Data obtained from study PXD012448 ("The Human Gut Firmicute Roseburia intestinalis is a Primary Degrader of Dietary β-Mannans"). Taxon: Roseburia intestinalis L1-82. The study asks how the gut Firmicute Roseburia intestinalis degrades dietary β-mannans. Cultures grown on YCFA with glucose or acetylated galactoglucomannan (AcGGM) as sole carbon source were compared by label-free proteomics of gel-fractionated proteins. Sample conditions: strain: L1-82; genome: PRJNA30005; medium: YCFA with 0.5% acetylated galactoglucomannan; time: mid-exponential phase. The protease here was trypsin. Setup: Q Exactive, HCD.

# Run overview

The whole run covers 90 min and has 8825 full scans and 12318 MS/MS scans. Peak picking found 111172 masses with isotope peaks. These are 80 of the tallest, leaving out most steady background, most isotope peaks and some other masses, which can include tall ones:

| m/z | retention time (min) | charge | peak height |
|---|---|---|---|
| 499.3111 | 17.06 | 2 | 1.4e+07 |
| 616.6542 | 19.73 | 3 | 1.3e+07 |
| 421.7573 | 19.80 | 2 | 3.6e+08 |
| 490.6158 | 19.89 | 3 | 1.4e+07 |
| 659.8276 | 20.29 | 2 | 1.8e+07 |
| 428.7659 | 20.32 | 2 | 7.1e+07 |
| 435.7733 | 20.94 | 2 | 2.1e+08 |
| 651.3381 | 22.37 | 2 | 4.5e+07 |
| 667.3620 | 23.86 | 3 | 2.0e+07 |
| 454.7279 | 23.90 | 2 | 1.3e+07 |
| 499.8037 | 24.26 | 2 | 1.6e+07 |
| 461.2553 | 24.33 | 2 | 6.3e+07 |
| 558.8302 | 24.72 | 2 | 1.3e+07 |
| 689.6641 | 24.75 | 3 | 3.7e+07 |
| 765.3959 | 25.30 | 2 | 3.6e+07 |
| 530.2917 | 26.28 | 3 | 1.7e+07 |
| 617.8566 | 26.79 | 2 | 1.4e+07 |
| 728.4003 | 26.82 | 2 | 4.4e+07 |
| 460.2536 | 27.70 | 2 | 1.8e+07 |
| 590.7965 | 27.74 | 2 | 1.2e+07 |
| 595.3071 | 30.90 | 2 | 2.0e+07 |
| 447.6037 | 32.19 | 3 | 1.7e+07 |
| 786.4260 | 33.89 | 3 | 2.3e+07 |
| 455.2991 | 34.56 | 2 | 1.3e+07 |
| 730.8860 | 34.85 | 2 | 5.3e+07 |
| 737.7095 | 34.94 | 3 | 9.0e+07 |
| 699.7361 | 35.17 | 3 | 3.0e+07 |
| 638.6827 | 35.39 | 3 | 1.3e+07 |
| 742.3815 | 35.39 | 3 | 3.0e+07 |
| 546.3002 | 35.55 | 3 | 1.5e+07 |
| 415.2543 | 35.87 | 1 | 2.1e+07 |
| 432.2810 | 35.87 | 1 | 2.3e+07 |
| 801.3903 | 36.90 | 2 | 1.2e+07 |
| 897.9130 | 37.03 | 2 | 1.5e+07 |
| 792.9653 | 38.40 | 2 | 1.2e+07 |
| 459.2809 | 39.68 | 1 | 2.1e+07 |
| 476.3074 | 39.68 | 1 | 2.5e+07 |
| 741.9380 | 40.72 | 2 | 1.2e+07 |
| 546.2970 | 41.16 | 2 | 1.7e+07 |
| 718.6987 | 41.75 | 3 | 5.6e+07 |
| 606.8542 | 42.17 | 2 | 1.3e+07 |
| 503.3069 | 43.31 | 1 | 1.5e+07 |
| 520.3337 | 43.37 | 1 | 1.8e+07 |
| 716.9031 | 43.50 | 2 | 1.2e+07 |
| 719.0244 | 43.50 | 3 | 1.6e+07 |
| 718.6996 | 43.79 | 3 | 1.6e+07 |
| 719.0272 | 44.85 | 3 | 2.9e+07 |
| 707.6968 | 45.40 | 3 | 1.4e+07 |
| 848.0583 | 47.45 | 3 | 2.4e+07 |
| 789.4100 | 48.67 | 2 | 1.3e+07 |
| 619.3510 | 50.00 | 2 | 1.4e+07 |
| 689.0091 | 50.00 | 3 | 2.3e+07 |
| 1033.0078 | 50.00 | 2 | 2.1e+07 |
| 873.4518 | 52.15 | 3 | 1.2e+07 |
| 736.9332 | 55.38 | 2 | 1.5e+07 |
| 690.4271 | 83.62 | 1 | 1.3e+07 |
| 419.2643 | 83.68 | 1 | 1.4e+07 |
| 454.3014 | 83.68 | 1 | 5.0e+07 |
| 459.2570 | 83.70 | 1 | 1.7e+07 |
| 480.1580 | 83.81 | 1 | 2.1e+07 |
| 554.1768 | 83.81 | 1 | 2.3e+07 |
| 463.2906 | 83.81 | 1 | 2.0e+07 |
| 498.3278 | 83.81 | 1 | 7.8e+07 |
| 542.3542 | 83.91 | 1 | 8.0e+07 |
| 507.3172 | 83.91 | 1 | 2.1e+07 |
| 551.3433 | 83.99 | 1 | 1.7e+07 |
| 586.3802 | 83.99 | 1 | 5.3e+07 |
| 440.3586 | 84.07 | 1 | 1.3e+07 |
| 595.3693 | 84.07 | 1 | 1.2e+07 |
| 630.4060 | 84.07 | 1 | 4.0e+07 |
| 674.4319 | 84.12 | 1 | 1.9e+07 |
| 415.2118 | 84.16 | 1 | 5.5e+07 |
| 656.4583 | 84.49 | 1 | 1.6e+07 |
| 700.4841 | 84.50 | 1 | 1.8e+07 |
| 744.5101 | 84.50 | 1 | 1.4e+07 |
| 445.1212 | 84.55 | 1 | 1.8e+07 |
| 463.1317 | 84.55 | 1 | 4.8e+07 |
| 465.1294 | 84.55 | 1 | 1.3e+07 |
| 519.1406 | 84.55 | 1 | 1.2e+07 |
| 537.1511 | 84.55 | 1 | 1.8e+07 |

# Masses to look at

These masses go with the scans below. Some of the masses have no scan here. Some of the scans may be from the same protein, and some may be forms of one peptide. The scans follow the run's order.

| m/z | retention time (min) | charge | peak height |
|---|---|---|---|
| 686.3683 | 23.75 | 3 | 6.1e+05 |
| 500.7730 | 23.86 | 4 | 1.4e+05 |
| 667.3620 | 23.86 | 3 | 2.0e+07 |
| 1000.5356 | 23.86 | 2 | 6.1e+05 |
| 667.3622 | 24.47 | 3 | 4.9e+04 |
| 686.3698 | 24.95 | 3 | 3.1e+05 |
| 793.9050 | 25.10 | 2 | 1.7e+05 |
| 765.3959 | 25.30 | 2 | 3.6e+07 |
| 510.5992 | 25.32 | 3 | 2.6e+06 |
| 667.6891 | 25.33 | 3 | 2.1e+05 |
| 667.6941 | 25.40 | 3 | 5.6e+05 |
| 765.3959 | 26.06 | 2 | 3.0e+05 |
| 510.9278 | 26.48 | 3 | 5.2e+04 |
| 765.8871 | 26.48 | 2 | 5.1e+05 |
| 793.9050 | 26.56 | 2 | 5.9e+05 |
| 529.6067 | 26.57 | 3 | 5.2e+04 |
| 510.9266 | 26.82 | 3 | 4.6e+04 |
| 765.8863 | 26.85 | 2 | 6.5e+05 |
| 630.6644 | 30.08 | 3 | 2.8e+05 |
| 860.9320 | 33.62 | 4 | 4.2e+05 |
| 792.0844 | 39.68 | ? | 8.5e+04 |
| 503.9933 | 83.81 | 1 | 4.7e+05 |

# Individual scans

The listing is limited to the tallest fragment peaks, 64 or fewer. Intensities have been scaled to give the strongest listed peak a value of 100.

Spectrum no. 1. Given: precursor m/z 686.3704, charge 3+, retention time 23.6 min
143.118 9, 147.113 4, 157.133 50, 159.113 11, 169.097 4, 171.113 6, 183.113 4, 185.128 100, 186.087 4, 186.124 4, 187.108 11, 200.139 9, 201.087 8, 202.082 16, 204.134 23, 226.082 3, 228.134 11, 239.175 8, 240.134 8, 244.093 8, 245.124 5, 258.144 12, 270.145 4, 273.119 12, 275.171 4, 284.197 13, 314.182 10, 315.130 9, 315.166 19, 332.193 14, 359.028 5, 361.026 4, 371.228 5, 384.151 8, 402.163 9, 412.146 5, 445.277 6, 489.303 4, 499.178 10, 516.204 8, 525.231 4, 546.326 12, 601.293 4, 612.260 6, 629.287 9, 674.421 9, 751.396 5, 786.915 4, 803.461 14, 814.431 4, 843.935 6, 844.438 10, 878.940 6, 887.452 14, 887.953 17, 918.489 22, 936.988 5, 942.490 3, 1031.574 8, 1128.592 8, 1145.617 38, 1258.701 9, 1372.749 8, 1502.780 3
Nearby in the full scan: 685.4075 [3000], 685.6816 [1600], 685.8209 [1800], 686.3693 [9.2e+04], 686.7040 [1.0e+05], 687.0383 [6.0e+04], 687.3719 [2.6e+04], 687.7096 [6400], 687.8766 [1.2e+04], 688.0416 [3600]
Peak labels: 204.134 (y1 +K(+57.02)), 332.193 (y2 +Q), 445.277 (y3 +I), 546.326 (y4 +T), 674.421 (y5 +K), 803.461 (y6 +E), 918.489 (y7 +D), 1031.574 (y8 +L), 1145.617 (y9 +N), 1258.701 (y10 +I), 1372.749 (y11 +N), 751.396 (y12++ +E), 786.915 (y13++ +A), 843.935 (y15++ +GG), 887.452 (y16++ +S), 936.988 (y17++ +V), 185.128 (b2 +LA), 284.197 (b3 +V), 371.228 (b4 +S), 186.124 (y1-H2O), 187.108 (y1-NH3), 314.182 (y2-H2O), 315.166 (y2-NH3), 1128.592 (y9-NH3), 878.940 (y16-NH3++), 157.133 (a2), 143.118 (AV-CO internal), 171.113 (AV internal), 186.087 (GGA internal), 200.139 (NI-CO internal), 201.087 (AE internal), 202.082 (SGG internal), 226.082 (EN-H2O internal), 228.134 (NI internal), 240.134 (EK-H2O internal), 244.093 (EN internal), 258.144 (EK internal), 273.119 (SGGA internal), 315.130 (AEN internal), 844.438 (y15++ 13C), 887.953 (y16++ 13C)
Likeliest peptide: LAVSGGAENINLDEKTIQK(+57.02) - 75%

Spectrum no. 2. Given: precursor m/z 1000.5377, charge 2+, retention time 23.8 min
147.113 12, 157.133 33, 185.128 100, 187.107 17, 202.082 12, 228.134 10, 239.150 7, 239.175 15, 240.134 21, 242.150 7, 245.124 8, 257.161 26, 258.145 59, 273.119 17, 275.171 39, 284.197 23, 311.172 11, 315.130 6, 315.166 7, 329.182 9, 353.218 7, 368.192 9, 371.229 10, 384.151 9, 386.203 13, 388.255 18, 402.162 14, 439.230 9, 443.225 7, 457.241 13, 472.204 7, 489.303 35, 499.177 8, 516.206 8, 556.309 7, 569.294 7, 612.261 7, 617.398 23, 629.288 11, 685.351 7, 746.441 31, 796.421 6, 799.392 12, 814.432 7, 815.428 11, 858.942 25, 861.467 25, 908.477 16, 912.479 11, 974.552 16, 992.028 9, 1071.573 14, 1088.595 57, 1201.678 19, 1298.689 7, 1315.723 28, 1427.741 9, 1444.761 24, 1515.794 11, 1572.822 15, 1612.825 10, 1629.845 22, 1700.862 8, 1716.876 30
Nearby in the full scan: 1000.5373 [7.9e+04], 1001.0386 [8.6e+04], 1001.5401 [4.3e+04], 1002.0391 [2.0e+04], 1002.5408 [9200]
Peak labels: 147.113 (y1 +K), 275.171 (y2 +Q), 388.255 (y3 +I), 489.303 (y4 +T), 617.398 (y5 +K), 746.441 (y6 +E), 861.467 (y7 +D), 974.552 (y8 +L), 1088.595 (y9 +N), 1201.678 (y10 +I), 1315.723 (y11 +N), 1444.761 (y12 +E), 1515.794 (y13 +A), 1572.822 (y14 +G), 1629.845 (y15 +G), 815.428 (y15++), 1716.876 (y16 +S), 858.942 (y16++), 908.477 (y17++ +V), 185.128 (b2 +LA), 284.197 (b3 +V), 371.229 (b4 +S), 556.309 (b7 +GGA), 685.351 (b8 +E), 799.392 (b9 +N), 912.479 (b10 +I), 1612.825 (b16), 257.161 (y2-H2O), 258.145 (y2-NH3), 1071.573 (y9-NH3), 1298.689 (y11-NH3), 1427.741 (y12-NH3), 353.218 (b4-H2O), 157.133 (a2), 992.028 (prec-NH3++), 187.107 (VS internal), 202.082 (SGG internal), 228.134 (NI internal), 242.150 (IQ internal), 273.119 (SGGA internal), 315.130 (AEN internal), 315.166 (AVSG internal), 472.204 (NLDE internal)
Likeliest peptide: LAVSGGAENINLDEKTIQK - 99%

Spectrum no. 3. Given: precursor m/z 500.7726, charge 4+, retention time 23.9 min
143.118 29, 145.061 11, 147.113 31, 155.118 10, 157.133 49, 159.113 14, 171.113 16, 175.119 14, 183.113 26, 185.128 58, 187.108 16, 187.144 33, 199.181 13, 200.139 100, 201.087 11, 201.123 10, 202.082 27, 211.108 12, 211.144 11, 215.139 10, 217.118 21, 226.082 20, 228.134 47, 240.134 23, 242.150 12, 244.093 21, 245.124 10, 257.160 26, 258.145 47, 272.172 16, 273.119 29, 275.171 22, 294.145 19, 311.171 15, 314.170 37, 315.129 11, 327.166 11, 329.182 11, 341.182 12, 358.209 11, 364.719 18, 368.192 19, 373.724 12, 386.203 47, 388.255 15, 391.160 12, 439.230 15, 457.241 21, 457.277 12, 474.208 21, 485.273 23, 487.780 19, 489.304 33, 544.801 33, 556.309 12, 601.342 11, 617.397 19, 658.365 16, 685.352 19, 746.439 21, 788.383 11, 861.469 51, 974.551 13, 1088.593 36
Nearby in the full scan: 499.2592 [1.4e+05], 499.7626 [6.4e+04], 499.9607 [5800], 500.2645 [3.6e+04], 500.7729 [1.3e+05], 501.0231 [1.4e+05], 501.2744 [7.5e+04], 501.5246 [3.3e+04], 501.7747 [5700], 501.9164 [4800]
The same neutral mass as scan 2, at another charge and at about the same time. Shared peaks include that scan's y2, y3, y4, y5, y6, y7, y8 and y9.
Peak labels: 147.113 (y1 +K), 275.171 (y2 +Q), 388.255 (y3 +I), 489.304 (y4 +T), 617.397 (y5 +K), 746.439 (y6 +E), 373.724 (y6++), 861.469 (y7 +D), 974.551 (y8 +L), 487.780 (y8++), 1088.593 (y9 +N), 544.801 (y9++), 601.342 (y10++ +I), 658.365 (y11++ +N), 185.128 (b2 +LA), 485.273 (b6), 556.309 (b7 +A), 685.352 (b8 +E), 257.160 (y2-H2O), 258.145 (y2-NH3), 364.719 (y6-H2O++), 157.133 (a2), 457.277 (a6), 202.082 (SGG internal), 273.119 (SGGA internal), 315.129 (AEN internal)
Likeliest peptide: LAVSGGAENINLDEKTIQK - 99%

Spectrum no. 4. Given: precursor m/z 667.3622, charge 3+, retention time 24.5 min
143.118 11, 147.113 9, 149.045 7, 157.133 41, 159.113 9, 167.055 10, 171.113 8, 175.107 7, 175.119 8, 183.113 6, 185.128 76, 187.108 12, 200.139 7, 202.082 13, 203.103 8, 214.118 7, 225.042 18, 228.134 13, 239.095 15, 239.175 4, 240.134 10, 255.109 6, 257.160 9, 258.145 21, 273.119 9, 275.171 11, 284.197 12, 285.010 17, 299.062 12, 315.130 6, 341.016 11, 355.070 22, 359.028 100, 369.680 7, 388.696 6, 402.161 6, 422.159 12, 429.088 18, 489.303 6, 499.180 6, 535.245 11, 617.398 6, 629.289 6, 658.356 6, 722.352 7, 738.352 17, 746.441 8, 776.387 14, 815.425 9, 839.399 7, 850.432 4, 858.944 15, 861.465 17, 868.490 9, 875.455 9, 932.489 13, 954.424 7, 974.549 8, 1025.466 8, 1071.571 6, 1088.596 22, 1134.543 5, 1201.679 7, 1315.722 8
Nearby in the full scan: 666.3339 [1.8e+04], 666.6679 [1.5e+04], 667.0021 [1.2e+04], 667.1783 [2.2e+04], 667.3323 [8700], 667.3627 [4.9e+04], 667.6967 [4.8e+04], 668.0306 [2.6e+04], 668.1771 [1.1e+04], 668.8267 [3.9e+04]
The same neutral mass as scan 3, in a different charge state. Shared peaks include that scan's y1, y2, y4, y5, y6, y7, y8 and y9.
Peak labels: 147.113 (y1 +K), 275.171 (y2 +Q), 489.303 (y4 +TI), 617.398 (y5 +K), 746.441 (y6 +E), 861.465 (y7 +D), 974.549 (y8 +L), 1088.596 (y9 +N), 1201.679 (y10 +I), 1315.722 (y11 +N), 815.425 (y15++), 858.944 (y16++ +S), 185.128 (b2 +LA), 284.197 (b3 +V), 257.160 (y2-H2O), 258.145 (y2-NH3), 1071.571 (y9-NH3), 850.432 (y16-NH3++), 157.133 (a2), 202.082 (SGG internal), 273.119 (SGGA internal), 315.130 (AEN internal)
Likeliest peptide: LAVSGGAENINLDEKTIQK - 99%

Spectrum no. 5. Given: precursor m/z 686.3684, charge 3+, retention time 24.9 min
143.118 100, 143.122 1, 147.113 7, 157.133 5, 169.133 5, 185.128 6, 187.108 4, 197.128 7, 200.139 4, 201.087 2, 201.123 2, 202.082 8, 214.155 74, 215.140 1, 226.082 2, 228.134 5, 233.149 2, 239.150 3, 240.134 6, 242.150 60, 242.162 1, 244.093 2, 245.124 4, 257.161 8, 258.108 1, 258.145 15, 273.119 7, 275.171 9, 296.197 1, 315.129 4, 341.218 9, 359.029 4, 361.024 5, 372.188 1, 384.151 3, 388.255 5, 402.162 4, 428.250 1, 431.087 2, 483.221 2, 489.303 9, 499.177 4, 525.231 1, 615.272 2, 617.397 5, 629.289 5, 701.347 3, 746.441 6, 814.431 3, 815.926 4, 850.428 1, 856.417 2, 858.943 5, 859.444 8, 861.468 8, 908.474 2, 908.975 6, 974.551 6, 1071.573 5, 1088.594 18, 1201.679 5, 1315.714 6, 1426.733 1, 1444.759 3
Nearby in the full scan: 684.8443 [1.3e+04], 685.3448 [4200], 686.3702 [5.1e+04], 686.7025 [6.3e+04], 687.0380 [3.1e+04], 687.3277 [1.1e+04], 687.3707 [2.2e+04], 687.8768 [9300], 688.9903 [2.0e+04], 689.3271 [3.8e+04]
Against scan 4, this peptide measures about 57.02 Da heavier. Shared peaks include that scan's y5, y6, y7, y8, y9, y10, y11 and y16++. Moved by the same mass: scan 4's b2 to 242.150, b3 to 341.218.
Peak labels: 147.113 (y1 +K), 275.171 (y2 +Q), 388.255 (y3 +I), 489.303 (y4 +T), 617.397 (y5 +K), 746.441 (y6 +E), 861.468 (y7 +D), 974.551 (y8 +L), 1088.594 (y9 +N), 1201.679 (y10 +I), 1315.714 (y11 +N), 1444.759 (y12 +E), 858.943 (y16++), 908.474 (y17++ +V), 242.150 (b2 +(+57.02)-LA), 341.218 (b3 +V), 428.250 (b4 +S), 856.417 (b9), 257.161 (y2-H2O), 258.145 (y2-NH3), 1071.573 (y9-NH3), 850.428 (y16-NH3++), 143.118 (a1), 214.155 (a2), 187.108 (VS internal), 197.128 (TI-H2O internal), 200.139 (NI-CO internal), 201.087 (AE internal), 202.082 (SGG internal), 215.140 (TI internal), 226.082 (EN-H2O internal), 228.134 (NI internal), 244.093 (EN internal), 258.108 (GAE internal), 273.119 (SGGA internal), 315.129 (AEN internal), 859.444 (y16++ 13C)
Likeliest peptide: (+57.02)-LAVSGGAENINLDEKTIQK - 70%

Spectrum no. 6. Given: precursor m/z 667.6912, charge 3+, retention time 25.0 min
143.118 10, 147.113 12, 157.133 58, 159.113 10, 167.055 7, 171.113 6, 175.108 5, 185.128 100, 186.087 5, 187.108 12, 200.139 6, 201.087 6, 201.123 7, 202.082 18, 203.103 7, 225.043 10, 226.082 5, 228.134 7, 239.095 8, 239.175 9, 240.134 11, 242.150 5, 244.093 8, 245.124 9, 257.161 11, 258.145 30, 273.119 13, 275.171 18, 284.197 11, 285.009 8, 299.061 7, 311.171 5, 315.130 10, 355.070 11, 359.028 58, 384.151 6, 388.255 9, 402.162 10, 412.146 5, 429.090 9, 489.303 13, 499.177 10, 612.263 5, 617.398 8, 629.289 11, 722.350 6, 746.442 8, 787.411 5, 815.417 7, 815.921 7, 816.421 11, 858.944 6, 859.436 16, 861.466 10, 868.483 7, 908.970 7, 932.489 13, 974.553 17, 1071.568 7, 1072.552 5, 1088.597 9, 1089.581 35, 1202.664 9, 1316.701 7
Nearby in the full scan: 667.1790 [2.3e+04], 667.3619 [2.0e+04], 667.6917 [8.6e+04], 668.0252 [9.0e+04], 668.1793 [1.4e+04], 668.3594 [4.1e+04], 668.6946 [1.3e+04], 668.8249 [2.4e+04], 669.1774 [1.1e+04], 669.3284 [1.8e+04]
Relative to scan 4, the neutral mass is about 0.99 Da heavier. Recurring here: that scan's b3, y1, y2, y4, y5, y6, y7 and y8. Shifted by that mass, divided by the ion's charge: that scan's y9 to 1089.581, y10 to 1202.664, y11 to 1316.701, y15++ to 815.921, y16++ to 859.436.
Peak labels: 147.113 (y1 +K), 275.171 (y2 +Q), 388.255 (y3 +I), 489.303 (y4 +T), 617.398 (y5 +K), 746.442 (y6 +E), 861.466 (y7 +D), 974.553 (y8 +L), 1089.581 (y9 +N(+0.98)), 1202.664 (y10 +I), 1316.701 (y11 +N), 787.411 (y14++ +GAE), 815.921 (y15++ +G), 859.436 (y16++ +S), 908.970 (y17++ +V), 185.128 (b2 +LA), 284.197 (b3 +V), 257.161 (y2-H2O), 258.145 (y2-NH3), 1071.568 (y9-H2O), 1072.552 (y9-NH3), 157.133 (a2), 143.118 (AV-CO internal), 159.113 (VS-CO internal), 171.113 (AV internal), 186.087 (GGA internal), 187.108 (VS internal), 200.139 (NI-CO internal), 201.087 (AE internal), 202.082 (SGG internal), 226.082 (EN-H2O internal), 228.134 (NI internal), 242.150 (IQ internal), 244.093 (EN internal), 273.119 (SGGA internal), 315.130 (AEN internal), 816.421 (y15++ 13C)
Likeliest peptide: LAVSGGAENIN(+0.98)LDEKTIQK - 95%

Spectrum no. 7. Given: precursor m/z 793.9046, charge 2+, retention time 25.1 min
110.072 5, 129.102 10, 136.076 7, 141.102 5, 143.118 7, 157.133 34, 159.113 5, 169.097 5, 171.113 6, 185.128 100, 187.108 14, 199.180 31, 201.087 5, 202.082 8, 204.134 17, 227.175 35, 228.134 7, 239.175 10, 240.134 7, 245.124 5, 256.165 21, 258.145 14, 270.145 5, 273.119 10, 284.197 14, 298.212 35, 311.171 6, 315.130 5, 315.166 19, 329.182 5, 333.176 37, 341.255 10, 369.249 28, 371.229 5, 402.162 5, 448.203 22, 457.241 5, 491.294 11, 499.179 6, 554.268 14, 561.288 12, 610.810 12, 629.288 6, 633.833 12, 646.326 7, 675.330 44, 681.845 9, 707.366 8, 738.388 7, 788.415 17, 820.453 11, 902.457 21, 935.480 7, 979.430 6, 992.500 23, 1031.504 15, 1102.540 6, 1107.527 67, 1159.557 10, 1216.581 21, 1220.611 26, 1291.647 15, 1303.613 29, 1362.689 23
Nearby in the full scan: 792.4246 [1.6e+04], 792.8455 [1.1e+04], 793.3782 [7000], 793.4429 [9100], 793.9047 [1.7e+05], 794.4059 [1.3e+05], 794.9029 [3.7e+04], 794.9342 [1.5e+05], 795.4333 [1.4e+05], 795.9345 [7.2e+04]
Relative to scan 2, the neutral mass is about 413.27 Da lighter. Shared peaks include that scan's b2, b3 and b4. Moved by the same mass: that scan's y5 to 204.134 (y1 here), y6 to 333.176 (y2 here), y7 to 448.203 (y3 here), y8 to 561.288 (y4 here), y9 to 675.330 (y5 here).
Peak labels: 204.134 (y1 +K(+57.02)), 333.176 (y2 +E), 448.203 (y3 +D), 561.288 (y4 +L), 675.330 (y5 +N), 788.415 (y6 +I), 902.457 (y7 +N), 1031.504 (y8 +E), 1102.540 (y9 +A), 1159.557 (y10 +G), 1216.581 (y11 +G), 1303.613 (y12 +S), 185.128 (b2 +LA), 284.197 (b3 +V), 371.229 (b4 +S), 187.108 (y1-NH3), 315.166 (y2-H2O), 157.133 (a2), 143.118 (AV-CO internal), 171.113 (AV internal), 201.087 (AE internal), 202.082 (SGG internal), 228.134 (NI internal), 240.134 (AVS-H2O internal), 258.145 (AVS internal), 273.119 (SGGA internal), 315.130 (AEN internal)
Likeliest peptide: LAVSGGAENINLDEK(+57.02) - 75%

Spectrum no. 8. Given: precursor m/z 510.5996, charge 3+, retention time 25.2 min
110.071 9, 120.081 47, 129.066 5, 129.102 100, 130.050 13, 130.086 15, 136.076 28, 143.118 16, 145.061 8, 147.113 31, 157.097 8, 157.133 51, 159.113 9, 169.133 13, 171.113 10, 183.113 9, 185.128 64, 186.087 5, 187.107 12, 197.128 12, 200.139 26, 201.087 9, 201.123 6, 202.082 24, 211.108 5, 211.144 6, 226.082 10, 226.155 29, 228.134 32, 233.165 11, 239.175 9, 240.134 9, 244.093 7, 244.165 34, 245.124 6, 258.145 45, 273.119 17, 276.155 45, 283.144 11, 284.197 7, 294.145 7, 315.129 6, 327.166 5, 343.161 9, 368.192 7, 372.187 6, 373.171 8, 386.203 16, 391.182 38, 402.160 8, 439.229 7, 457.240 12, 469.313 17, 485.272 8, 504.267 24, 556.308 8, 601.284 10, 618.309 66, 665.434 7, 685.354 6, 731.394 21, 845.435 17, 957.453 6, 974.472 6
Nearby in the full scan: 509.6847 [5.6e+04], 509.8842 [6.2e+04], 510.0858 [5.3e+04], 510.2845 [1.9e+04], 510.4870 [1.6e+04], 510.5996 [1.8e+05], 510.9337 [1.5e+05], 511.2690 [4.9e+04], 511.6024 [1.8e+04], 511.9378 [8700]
Relative to scan 2, this peptide measures about 470.28 Da lighter. Shared peaks include that scan's b2, b3, b7, b8 and y1. Moved by the same mass: that scan's y6 to 276.155 (y2 here), y7 to 391.182 (y3 here), y8 to 504.267 (y4 here), y9 to 618.309 (y5 here), y10 to 731.394 (y6 here).
Peak labels: 147.113 (y1 +K), 276.155 (y2 +E), 391.182 (y3 +D), 504.267 (y4 +L), 618.309 (y5 +N), 731.394 (y6 +I), 845.435 (y7 +N), 974.472 (y8 +E), 185.128 (b2 +LA), 284.197 (b3 +V), 485.272 (b6 +SGG), 556.308 (b7 +A), 685.354 (b8 +E), 129.102 (y1-H2O), 130.086 (y1-NH3), 258.145 (y2-H2O), 373.171 (y3-H2O), 601.284 (y5-NH3), 957.453 (y8-NH3), 157.133 (a2), 129.066 (GA internal), 143.118 (AV-CO internal), 145.061 (SG internal), 159.113 (VS-CO internal), 171.113 (AV internal), 186.087 (GGA internal), 187.107 (VS internal), 200.139 (NI-CO internal), 201.087 (AE internal), 202.082 (SGG internal), 226.082 (EN-H2O internal), 228.134 (NI internal), 244.093 (EN internal), 273.119 (SGGA internal), 315.129 (AEN internal), 343.161 (NLD internal)
Likeliest peptide: LAVSGGAENINLDEK - 99%

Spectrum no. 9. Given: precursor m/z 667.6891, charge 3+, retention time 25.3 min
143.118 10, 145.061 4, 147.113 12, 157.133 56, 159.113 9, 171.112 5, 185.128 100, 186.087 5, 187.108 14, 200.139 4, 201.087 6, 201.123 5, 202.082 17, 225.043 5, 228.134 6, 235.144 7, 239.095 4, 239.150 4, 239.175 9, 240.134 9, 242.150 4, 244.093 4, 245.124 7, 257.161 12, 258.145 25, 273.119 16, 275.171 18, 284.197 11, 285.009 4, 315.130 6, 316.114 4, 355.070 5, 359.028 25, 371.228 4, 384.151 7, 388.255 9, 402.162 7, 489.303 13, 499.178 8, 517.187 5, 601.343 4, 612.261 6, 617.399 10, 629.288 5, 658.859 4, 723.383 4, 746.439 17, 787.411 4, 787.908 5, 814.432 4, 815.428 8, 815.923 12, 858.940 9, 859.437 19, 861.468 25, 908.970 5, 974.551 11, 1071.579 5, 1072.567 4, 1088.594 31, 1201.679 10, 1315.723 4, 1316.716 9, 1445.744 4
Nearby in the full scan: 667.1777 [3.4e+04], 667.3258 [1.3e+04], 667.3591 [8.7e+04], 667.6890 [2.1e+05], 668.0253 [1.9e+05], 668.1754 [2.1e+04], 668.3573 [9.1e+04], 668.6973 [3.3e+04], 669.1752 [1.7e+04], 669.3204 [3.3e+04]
The same precursor as scan 6 and at about the same time. A modification may sit on another residue here, which would move the fragments between the two sites. The peaks in common include scan 6's y6, y7, y8, y11, y14++, y15++, y16++ and y17++.
Peak labels: 147.113 (y1 +K), 275.171 (y2 +Q), 388.255 (y3 +I), 489.303 (y4 +T), 617.399 (y5 +K), 746.439 (y6 +E), 861.468 (y7 +D), 974.551 (y8 +L), 1088.594 (y9 +N), 1201.679 (y10 +I), 601.343 (y10++), 1316.716 (y11 +N(+0.98)), 658.859 (y11++), 1445.744 (y12 +E), 723.383 (y12++), 787.411 (y14++ +GA), 815.923 (y15++ +G), 859.437 (y16++ +S), 908.970 (y17++ +V), 185.128 (b2 +LA), 284.197 (b3 +V), 371.228 (b4 +S), 257.161 (y2-H2O), 258.145 (y2-NH3), 157.133 (a2), 143.118 (AV-CO internal), 145.061 (SG internal), 159.113 (VS-CO internal), 171.112 (AV internal), 186.087 (GGA internal), 187.108 (VS internal), 200.139 (IN-CO internal), 201.087 (AE internal), 202.082 (SGG internal), 228.134 (IN internal), 242.150 (IQ internal), 273.119 (SGGA internal), 315.130 (GGAE internal), 316.114 (AEN(+0.98) internal), 787.908 (y14++ 13C)
Likeliest peptide: LAVSGGAEN(+0.98)INLDEKTIQK - 98%

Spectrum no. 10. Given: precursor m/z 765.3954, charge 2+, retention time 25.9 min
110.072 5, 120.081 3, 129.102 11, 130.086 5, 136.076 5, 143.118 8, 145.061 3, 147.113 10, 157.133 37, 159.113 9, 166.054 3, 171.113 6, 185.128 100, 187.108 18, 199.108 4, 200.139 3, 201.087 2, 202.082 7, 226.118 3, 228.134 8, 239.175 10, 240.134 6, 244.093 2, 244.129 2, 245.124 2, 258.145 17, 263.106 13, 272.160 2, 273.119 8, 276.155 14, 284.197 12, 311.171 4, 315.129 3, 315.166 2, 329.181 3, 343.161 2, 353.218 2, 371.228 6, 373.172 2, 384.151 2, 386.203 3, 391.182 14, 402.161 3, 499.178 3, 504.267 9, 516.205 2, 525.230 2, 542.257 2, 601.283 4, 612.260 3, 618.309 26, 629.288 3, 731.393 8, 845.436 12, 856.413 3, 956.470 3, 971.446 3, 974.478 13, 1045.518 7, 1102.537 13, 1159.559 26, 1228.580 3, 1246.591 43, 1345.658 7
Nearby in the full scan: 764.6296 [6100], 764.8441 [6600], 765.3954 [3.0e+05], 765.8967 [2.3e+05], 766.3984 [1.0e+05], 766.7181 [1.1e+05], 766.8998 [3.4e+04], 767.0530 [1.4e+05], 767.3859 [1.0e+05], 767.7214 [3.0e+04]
The same neutral mass as scan 8, in a different charge state. The peaks in common include that scan's y1, y2, y3, y4, y5, y6, y7 and y8.
Peak labels: 147.113 (y1 +K), 276.155 (y2 +E), 391.182 (y3 +D), 504.267 (y4 +L), 618.309 (y5 +N), 731.393 (y6 +I), 845.436 (y7 +N), 974.478 (y8 +E), 1045.518 (y9 +A), 1102.537 (y10 +G), 1159.559 (y11 +G), 1246.591 (y12 +S), 1345.658 (y13 +V), 185.128 (b2 +LA), 284.197 (b3 +V), 371.228 (b4 +S), 129.102 (y1-H2O), 130.086 (y1-NH3), 258.145 (y2-H2O), 373.172 (y3-H2O), 601.283 (y5-NH3), 956.470 (y8-H2O), 1228.580 (y12-H2O), 353.218 (b4-H2O), 157.133 (a2), 143.118 (AV-CO internal), 145.061 (SG internal), 159.113 (VS-CO internal), 171.113 (AV internal), 187.108 (VS internal), 200.139 (NI-CO internal), 201.087 (AE internal), 202.082 (SGG internal), 226.118 (VSG-H2O internal), 228.134 (NI internal), 244.093 (EN internal), 244.129 (VSG internal), 273.119 (SGGA internal), 315.129 (AEN internal), 315.166 (AVSG internal), 343.161 (NLD internal)
Likeliest peptide: LAVSGGAENINLDEK - 99%

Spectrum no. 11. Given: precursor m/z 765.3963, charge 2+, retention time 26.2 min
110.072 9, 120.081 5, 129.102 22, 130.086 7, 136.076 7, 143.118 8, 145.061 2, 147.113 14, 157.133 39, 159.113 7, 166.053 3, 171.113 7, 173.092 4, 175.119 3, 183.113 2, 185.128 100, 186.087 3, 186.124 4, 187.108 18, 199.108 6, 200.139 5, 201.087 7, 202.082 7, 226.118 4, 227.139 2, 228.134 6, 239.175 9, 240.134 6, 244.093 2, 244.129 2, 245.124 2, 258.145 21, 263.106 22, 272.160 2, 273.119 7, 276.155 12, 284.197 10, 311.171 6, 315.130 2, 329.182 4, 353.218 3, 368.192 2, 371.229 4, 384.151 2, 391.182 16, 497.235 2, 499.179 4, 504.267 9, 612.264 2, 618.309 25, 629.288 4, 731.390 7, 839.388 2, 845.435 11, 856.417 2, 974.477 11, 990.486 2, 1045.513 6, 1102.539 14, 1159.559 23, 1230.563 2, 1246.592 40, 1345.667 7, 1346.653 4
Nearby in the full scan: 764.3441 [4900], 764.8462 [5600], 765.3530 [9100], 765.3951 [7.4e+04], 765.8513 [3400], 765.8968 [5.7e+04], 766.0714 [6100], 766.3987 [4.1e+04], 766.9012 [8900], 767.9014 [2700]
Same neutral mass as scan 8, in a different charge state. Shared peaks include scan 8's y1, y2, y3, y4, y5, y6, y7 and y8.
Peak labels: 147.113 (y1 +K), 276.155 (y2 +E), 391.182 (y3 +D), 504.267 (y4 +L), 618.309 (y5 +N), 731.390 (y6 +I), 845.435 (y7 +N), 974.477 (y8 +E), 1045.513 (y9 +A), 1102.539 (y10 +G), 1159.559 (y11 +G), 1246.592 (y12 +S), 1345.667 (y13 +V), 185.128 (b2 +LA), 284.197 (b3 +V), 371.229 (b4 +S), 129.102 (y1-H2O), 130.086 (y1-NH3), 258.145 (y2-H2O), 353.218 (b4-H2O), 157.133 (a2), 143.118 (AV-CO internal), 145.061 (SG internal), 159.113 (VS-CO internal), 171.113 (AV internal), 173.092 (AE-CO internal), 186.087 (GGA internal), 187.108 (VS internal), 200.139 (NI-CO internal), 201.087 (AE internal), 202.082 (SGG internal), 226.118 (VSG-H2O internal), 228.134 (NI internal), 244.093 (EN internal), 244.129 (VSG internal), 273.119 (SGGA internal), 315.130 (AEN internal)
Likeliest peptide: LAVSGGAENINLDEK - 99%

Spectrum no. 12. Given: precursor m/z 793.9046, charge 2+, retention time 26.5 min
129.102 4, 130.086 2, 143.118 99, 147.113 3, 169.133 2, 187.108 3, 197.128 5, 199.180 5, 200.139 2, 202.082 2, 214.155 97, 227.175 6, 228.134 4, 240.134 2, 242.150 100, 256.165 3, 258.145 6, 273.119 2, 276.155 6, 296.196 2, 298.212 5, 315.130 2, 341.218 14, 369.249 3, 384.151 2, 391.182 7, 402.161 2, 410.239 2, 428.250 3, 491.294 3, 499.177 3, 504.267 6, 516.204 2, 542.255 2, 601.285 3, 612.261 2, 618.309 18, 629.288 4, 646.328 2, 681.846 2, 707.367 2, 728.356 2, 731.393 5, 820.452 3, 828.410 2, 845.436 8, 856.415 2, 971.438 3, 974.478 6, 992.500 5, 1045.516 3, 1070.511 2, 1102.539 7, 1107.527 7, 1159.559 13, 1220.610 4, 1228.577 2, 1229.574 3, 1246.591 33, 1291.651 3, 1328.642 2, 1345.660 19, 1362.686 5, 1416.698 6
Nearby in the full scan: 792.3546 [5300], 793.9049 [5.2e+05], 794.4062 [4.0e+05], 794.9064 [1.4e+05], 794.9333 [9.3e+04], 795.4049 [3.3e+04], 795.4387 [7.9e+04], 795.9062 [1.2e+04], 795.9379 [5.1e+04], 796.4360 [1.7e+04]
Relative to scan 11, this peptide measures about 57.02 Da heavier. The peaks in common include scan 11's y6, y7, y8, y9, y10, y11, y12 and y13. Moved by the same mass: that scan's b2 to 242.150, b3 to 341.218, b4 to 428.250.
Peak labels: 147.113 (y1 +K), 276.155 (y2 +E), 391.182 (y3 +D), 504.267 (y4 +L), 618.309 (y5 +N), 731.393 (y6 +I), 845.436 (y7 +N), 974.478 (y8 +E), 1045.516 (y9 +A), 1102.539 (y10 +G), 1159.559 (y11 +G), 1246.591 (y12 +S), 1345.660 (y13 +V), 1416.698 (y14 +A), 242.150 (b2 +(+57.02)-LA), 341.218 (b3 +V), 428.250 (b4 +S), 856.415 (b9), 129.102 (y1-H2O), 130.086 (y1-NH3), 258.145 (y2-H2O), 601.285 (y5-NH3), 828.410 (y7-NH3), 1228.577 (y12-H2O), 1229.574 (y12-NH3), 1328.642 (y13-NH3), 410.239 (b4-H2O), 143.118 (a1), 214.155 (a2), 187.108 (VS internal), 200.139 (NI-CO internal), 202.082 (SGG internal), 228.134 (NI internal), 273.119 (SGGA internal), 315.130 (AEN internal)
Likeliest peptide: (+57.02)-LAVSGGAENINLDEK - 85%

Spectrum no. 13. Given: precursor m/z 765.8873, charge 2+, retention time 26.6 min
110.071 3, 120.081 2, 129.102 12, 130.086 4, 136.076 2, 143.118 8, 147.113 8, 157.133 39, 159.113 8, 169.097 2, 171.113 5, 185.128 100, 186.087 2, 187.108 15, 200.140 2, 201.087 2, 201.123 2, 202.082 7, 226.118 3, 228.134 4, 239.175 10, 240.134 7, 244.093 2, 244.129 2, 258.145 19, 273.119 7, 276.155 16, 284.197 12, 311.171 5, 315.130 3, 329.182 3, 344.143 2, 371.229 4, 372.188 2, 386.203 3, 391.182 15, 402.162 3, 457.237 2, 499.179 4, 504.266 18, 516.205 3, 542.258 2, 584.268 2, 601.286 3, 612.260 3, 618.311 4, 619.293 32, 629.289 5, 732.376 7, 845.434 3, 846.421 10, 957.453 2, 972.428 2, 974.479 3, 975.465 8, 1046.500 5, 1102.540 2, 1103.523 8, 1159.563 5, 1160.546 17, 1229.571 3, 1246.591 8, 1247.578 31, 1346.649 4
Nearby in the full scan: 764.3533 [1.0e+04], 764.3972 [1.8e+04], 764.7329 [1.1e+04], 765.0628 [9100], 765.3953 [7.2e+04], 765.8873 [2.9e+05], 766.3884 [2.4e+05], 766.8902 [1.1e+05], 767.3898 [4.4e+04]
Against scan 11, this peptide measures about 0.98 Da heavier. The peaks in common include that scan's b2, b3, b4, y1, y2, y3 and y4. Shifted by that mass: scan 11's y5 to 619.293, y6 to 732.376, y7 to 846.421, y8 to 975.465, y9 to 1046.500.
Peak labels: 147.113 (y1 +K), 276.155 (y2 +E), 391.182 (y3 +D), 504.266 (y4 +L), 619.293 (y5 +N(+0.98)), 732.376 (y6 +I), 846.421 (y7 +N), 975.465 (y8 +E), 1046.500 (y9 +A), 1103.523 (y10 +G), 1160.546 (y11 +G), 1247.578 (y12 +S), 1346.649 (y13 +V), 185.128 (b2 +LA), 284.197 (b3 +V), 371.229 (b4 +S), 129.102 (y1-H2O), 130.086 (y1-NH3), 258.145 (y2-H2O), 601.286 (y5-H2O), 957.453 (y8-H2O), 1229.571 (y12-H2O), 157.133 (a2), 143.118 (AV-CO internal), 159.113 (VS-CO internal), 169.097 (VS-H2O internal), 171.113 (AV internal), 186.087 (GGA internal), 187.108 (VS internal), 200.140 (NI-CO internal), 201.087 (AE internal), 202.082 (SGG internal), 226.118 (VSG-H2O internal), 228.134 (NI internal), 244.093 (EN internal), 244.129 (VSG internal), 273.119 (SGGA internal), 315.130 (AEN internal), 344.143 (N(+0.98)LD internal)
Likeliest peptide: LAVSGGAENIN(+0.98)LDEK - 90%

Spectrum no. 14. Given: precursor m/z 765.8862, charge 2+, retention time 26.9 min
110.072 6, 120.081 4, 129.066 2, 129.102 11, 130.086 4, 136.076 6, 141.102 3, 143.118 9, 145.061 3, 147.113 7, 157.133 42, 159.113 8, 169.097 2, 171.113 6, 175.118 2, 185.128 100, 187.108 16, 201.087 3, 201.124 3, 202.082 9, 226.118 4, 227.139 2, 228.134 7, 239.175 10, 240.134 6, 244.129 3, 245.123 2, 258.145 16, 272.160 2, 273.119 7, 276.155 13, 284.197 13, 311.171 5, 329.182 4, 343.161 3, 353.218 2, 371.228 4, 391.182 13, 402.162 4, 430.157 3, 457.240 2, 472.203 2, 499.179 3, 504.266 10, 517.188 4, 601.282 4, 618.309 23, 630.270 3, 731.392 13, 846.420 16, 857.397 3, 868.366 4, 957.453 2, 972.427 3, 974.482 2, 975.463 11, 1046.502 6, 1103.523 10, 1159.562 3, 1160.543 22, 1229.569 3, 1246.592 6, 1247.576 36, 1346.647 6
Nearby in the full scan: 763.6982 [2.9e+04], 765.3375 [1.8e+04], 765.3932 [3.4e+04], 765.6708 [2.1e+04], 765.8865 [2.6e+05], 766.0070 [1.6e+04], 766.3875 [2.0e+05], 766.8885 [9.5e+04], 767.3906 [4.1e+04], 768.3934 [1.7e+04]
The same precursor as scan 13 and at about the same time. A modification may sit on another residue here, which would move the fragments between the two sites. The peaks in common include scan 13's y4, y7, y8, y9, y10, y11, y12 and y13.
Peak labels: 147.113 (y1 +K), 276.155 (y2 +E), 391.182 (y3 +D), 504.266 (y4 +L), 618.309 (y5 +N), 731.392 (y6 +I), 846.420 (y7 +N(+0.98)), 975.463 (y8 +E), 1046.502 (y9 +A), 1103.523 (y10 +G), 1160.543 (y11 +G), 1247.576 (y12 +S), 1346.647 (y13 +V), 185.128 (b2 +LA), 284.197 (b3 +V), 371.228 (b4 +S), 129.102 (y1-H2O), 130.086 (y1-NH3), 258.145 (y2-H2O), 601.282 (y5-NH3), 957.453 (y8-H2O), 1229.569 (y12-H2O), 353.218 (b4-H2O), 157.133 (a2), 129.066 (GA internal), 143.118 (AV-CO internal), 145.061 (SG internal), 159.113 (VS-CO internal), 169.097 (VS-H2O internal), 171.113 (AV internal), 187.108 (VS internal), 201.087 (AE internal), 202.082 (SGG internal), 226.118 (VSG-H2O internal), 228.134 (IN internal), 244.129 (VSG internal), 273.119 (SGGA internal), 343.161 (N(+0.98)IN internal), 472.203 (EN(+0.98)IN internal)
Likeliest peptide: LAVSGGAEN(+0.98)INLDEK - 99%

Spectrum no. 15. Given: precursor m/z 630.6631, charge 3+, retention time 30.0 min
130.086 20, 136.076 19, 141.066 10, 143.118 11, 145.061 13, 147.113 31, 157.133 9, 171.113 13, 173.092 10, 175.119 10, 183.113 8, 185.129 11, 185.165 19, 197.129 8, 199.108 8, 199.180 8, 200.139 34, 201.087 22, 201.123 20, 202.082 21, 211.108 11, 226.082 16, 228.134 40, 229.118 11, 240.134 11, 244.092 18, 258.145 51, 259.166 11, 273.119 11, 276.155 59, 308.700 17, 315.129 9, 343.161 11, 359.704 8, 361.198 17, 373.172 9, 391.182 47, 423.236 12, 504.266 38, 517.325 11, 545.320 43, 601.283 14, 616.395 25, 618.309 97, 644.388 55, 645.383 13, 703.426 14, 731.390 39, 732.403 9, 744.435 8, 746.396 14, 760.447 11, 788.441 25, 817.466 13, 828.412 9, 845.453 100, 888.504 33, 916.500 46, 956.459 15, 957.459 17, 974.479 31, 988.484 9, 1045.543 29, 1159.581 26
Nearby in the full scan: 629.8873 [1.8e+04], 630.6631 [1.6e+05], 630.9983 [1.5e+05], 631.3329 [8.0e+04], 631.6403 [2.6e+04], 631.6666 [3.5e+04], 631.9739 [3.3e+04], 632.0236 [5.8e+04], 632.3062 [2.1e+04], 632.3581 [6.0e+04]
Relative to scan 12, this peptide measures about 303.17 Da heavier. Shared peaks include scan 12's y1, y2, y3, y4, y5, y6 and y8. Shifted by that mass: scan 12's b2 to 545.320 (b5 here), b3 to 644.388 (b6 here), b9 to 1159.581 (b12 here).
Peak labels: 147.113 (y1 +K), 276.155 (y2 +E), 391.182 (y3 +D), 504.266 (y4 +L), 618.309 (y5 +N), 731.390 (y6 +I), 974.479 (y8 +EN), 361.198 (b3 +GFR), 545.320 (b5 +LA), 644.388 (b6 +V), 788.441 (b8 +SG), 423.236 (b9++ +G), 916.500 (b10 +A), 1045.543 (b11 +E), 1159.581 (b12 +N), 130.086 (y1-NH3), 258.145 (y2-H2O), 373.172 (y3-H2O), 601.283 (y5-NH3), 828.412 (y7-NH3), 957.459 (y8-NH3), 517.325 (a5), 616.395 (a6), 760.447 (a8), 888.504 (a10), 143.118 (AV-CO internal), 145.061 (SG internal), 157.133 (LA-CO internal), 171.113 (AV internal), 173.092 (AE-CO internal), 185.129 (LA internal), 200.139 (NI-CO internal), 201.087 (AE internal), 201.123 (LD-CO internal), 202.082 (SGG internal), 226.082 (EN-H2O internal), 228.134 (NI internal), 229.118 (LD internal), 244.092 (EN internal), 273.119 (SGGA internal), 315.129 (AEN internal), 343.161 (NLD internal)
Likeliest peptide: GFRLAVSGGAENINLDEK - 99%

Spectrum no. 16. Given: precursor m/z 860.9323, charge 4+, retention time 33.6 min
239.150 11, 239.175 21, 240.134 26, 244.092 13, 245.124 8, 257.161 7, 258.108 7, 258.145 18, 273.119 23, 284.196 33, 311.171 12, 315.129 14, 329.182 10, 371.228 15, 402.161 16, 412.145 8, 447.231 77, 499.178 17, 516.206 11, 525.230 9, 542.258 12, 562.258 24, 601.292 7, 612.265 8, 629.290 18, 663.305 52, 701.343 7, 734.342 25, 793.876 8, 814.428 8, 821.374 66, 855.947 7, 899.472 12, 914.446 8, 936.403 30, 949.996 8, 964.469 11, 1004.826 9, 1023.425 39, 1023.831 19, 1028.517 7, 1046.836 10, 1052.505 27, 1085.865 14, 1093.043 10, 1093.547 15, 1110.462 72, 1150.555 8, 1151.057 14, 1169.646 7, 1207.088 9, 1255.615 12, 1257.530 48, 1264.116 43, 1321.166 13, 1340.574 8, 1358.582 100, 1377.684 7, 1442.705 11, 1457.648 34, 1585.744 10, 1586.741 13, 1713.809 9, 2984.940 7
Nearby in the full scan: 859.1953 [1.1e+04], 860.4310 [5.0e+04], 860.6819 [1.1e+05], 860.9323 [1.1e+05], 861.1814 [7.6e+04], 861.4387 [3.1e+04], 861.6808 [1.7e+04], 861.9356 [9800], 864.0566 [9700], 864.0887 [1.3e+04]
Peak labels: 447.231 (y4), 562.258 (y5 +D), 663.305 (y6 +T), 734.342 (y7 +A), 821.374 (y8 +S), 936.403 (y9 +D), 1023.425 (y10 +S), 1110.462 (y11 +S), 1257.530 (y12 +F), 1358.582 (y13 +T), 1457.648 (y14 +V), 1585.744 (y15 +K), 1713.809 (y16 +Q), 964.469 (y18++ +TI), 1028.517 (y19++ +K), 1093.043 (y20++ +E), 1150.555 (y21++ +D), 1207.088 (y22++ +L), 1264.116 (y23++ +N), 1377.684 (y25++ +NI), 1052.505 (y30+++), 284.196 (b3 +LAV), 371.228 (b4 +S), 273.119 (y5-NH3++), 1340.574 (y13-H2O), 240.134 (EK-H2O internal), 244.092 (EN internal), 257.161 (QK internal), 258.108 (GAE internal), 258.145 (EK internal), 315.129 (AEN internal), 1093.547 (y20++ 13C), 1151.057 (y21++ 13C), 1586.741 (y15 13C)
Likeliest peptide: LAVSGGAENINLDEKTIQKVTFSSDSATDSNAR via the M+2 peak - 65%; alternatively LAVSGGAEN(+0.98)INLDEKTIQKVTFSSDSATDSNAR via the M+1 peak - 30%; alternatively LAVSGGAENIN(+0.98)LDEKTIQKVTFSSDSATDSNAR via the M+1 peak - 5%
The extra dalton could be deamidation or an isotope peak.

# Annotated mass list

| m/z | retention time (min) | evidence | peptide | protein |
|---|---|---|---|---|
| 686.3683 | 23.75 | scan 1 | LAVSGGAENINLDEKTIQK(+57.02) (uncertain) | Membrane-associated protease 1 (C7GEF0), if the peptide is right |
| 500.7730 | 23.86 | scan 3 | LAVSGGAENINLDEKTIQK | Membrane-associated protease 1 (C7GEF0) |
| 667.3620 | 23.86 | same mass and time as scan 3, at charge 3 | LAVSGGAENINLDEKTIQK | Membrane-associated protease 1 (C7GEF0) |
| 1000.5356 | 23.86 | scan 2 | LAVSGGAENINLDEKTIQK | Membrane-associated protease 1 (C7GEF0) |
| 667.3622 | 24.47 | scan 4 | LAVSGGAENINLDEKTIQK | Membrane-associated protease 1 (C7GEF0) |
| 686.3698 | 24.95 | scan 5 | (+57.02)-LAVSGGAENINLDEKTIQK (uncertain) | Membrane-associated protease 1 (C7GEF0), if the peptide is right |
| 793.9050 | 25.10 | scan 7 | LAVSGGAENINLDEK(+57.02) (uncertain) | Membrane-associated protease 1 (C7GEF0), if the peptide is right |
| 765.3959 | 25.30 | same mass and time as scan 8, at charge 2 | LAVSGGAENINLDEK | Membrane-associated protease 1 (C7GEF0) |
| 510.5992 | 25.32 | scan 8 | LAVSGGAENINLDEK | Membrane-associated protease 1 (C7GEF0) |
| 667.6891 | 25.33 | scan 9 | LAVSGGAEN(+0.98)INLDEKTIQK | Membrane-associated protease 1 (C7GEF0) |
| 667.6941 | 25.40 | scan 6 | LAVSGGAENIN(+0.98)LDEKTIQK | Membrane-associated protease 1 (C7GEF0) |
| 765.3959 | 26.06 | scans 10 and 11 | LAVSGGAENINLDEK | Membrane-associated protease 1 (C7GEF0) |
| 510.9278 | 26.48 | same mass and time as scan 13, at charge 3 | LAVSGGAENIN(+0.98)LDEK | Membrane-associated protease 1 (C7GEF0) |
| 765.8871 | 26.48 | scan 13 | LAVSGGAENIN(+0.98)LDEK | Membrane-associated protease 1 (C7GEF0) |
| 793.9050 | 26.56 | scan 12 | (+57.02)-LAVSGGAENINLDEK | Membrane-associated protease 1 (C7GEF0) |
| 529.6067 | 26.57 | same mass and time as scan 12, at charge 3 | (+57.02)-LAVSGGAENINLDEK | Membrane-associated protease 1 (C7GEF0) |
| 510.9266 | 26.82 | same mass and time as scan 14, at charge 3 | LAVSGGAEN(+0.98)INLDEK | Membrane-associated protease 1 (C7GEF0) |
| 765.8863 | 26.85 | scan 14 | LAVSGGAEN(+0.98)INLDEK | Membrane-associated protease 1 (C7GEF0) |
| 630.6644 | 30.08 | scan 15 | GFRLAVSGGAENINLDEK | Membrane-associated protease 1 (C7GEF0) |
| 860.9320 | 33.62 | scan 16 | LAVSGGAENINLDEKTIQKVTFSSDSATDSNAR via the M+2 peak (uncertain) | Membrane-associated protease 1 (C7GEF0) |
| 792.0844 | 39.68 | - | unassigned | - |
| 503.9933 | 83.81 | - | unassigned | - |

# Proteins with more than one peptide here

- Scans 2, 3, 4, 6, 8, 9, 10, 11, 12, 13, 14, 15 and 16: 4 peptides of Membrane-associated protease 1 (RIL182_02786, C7GEF0). These scans cover residues 2-37 of its 142 residues. Scans 1, 5 and 7 may belong here too.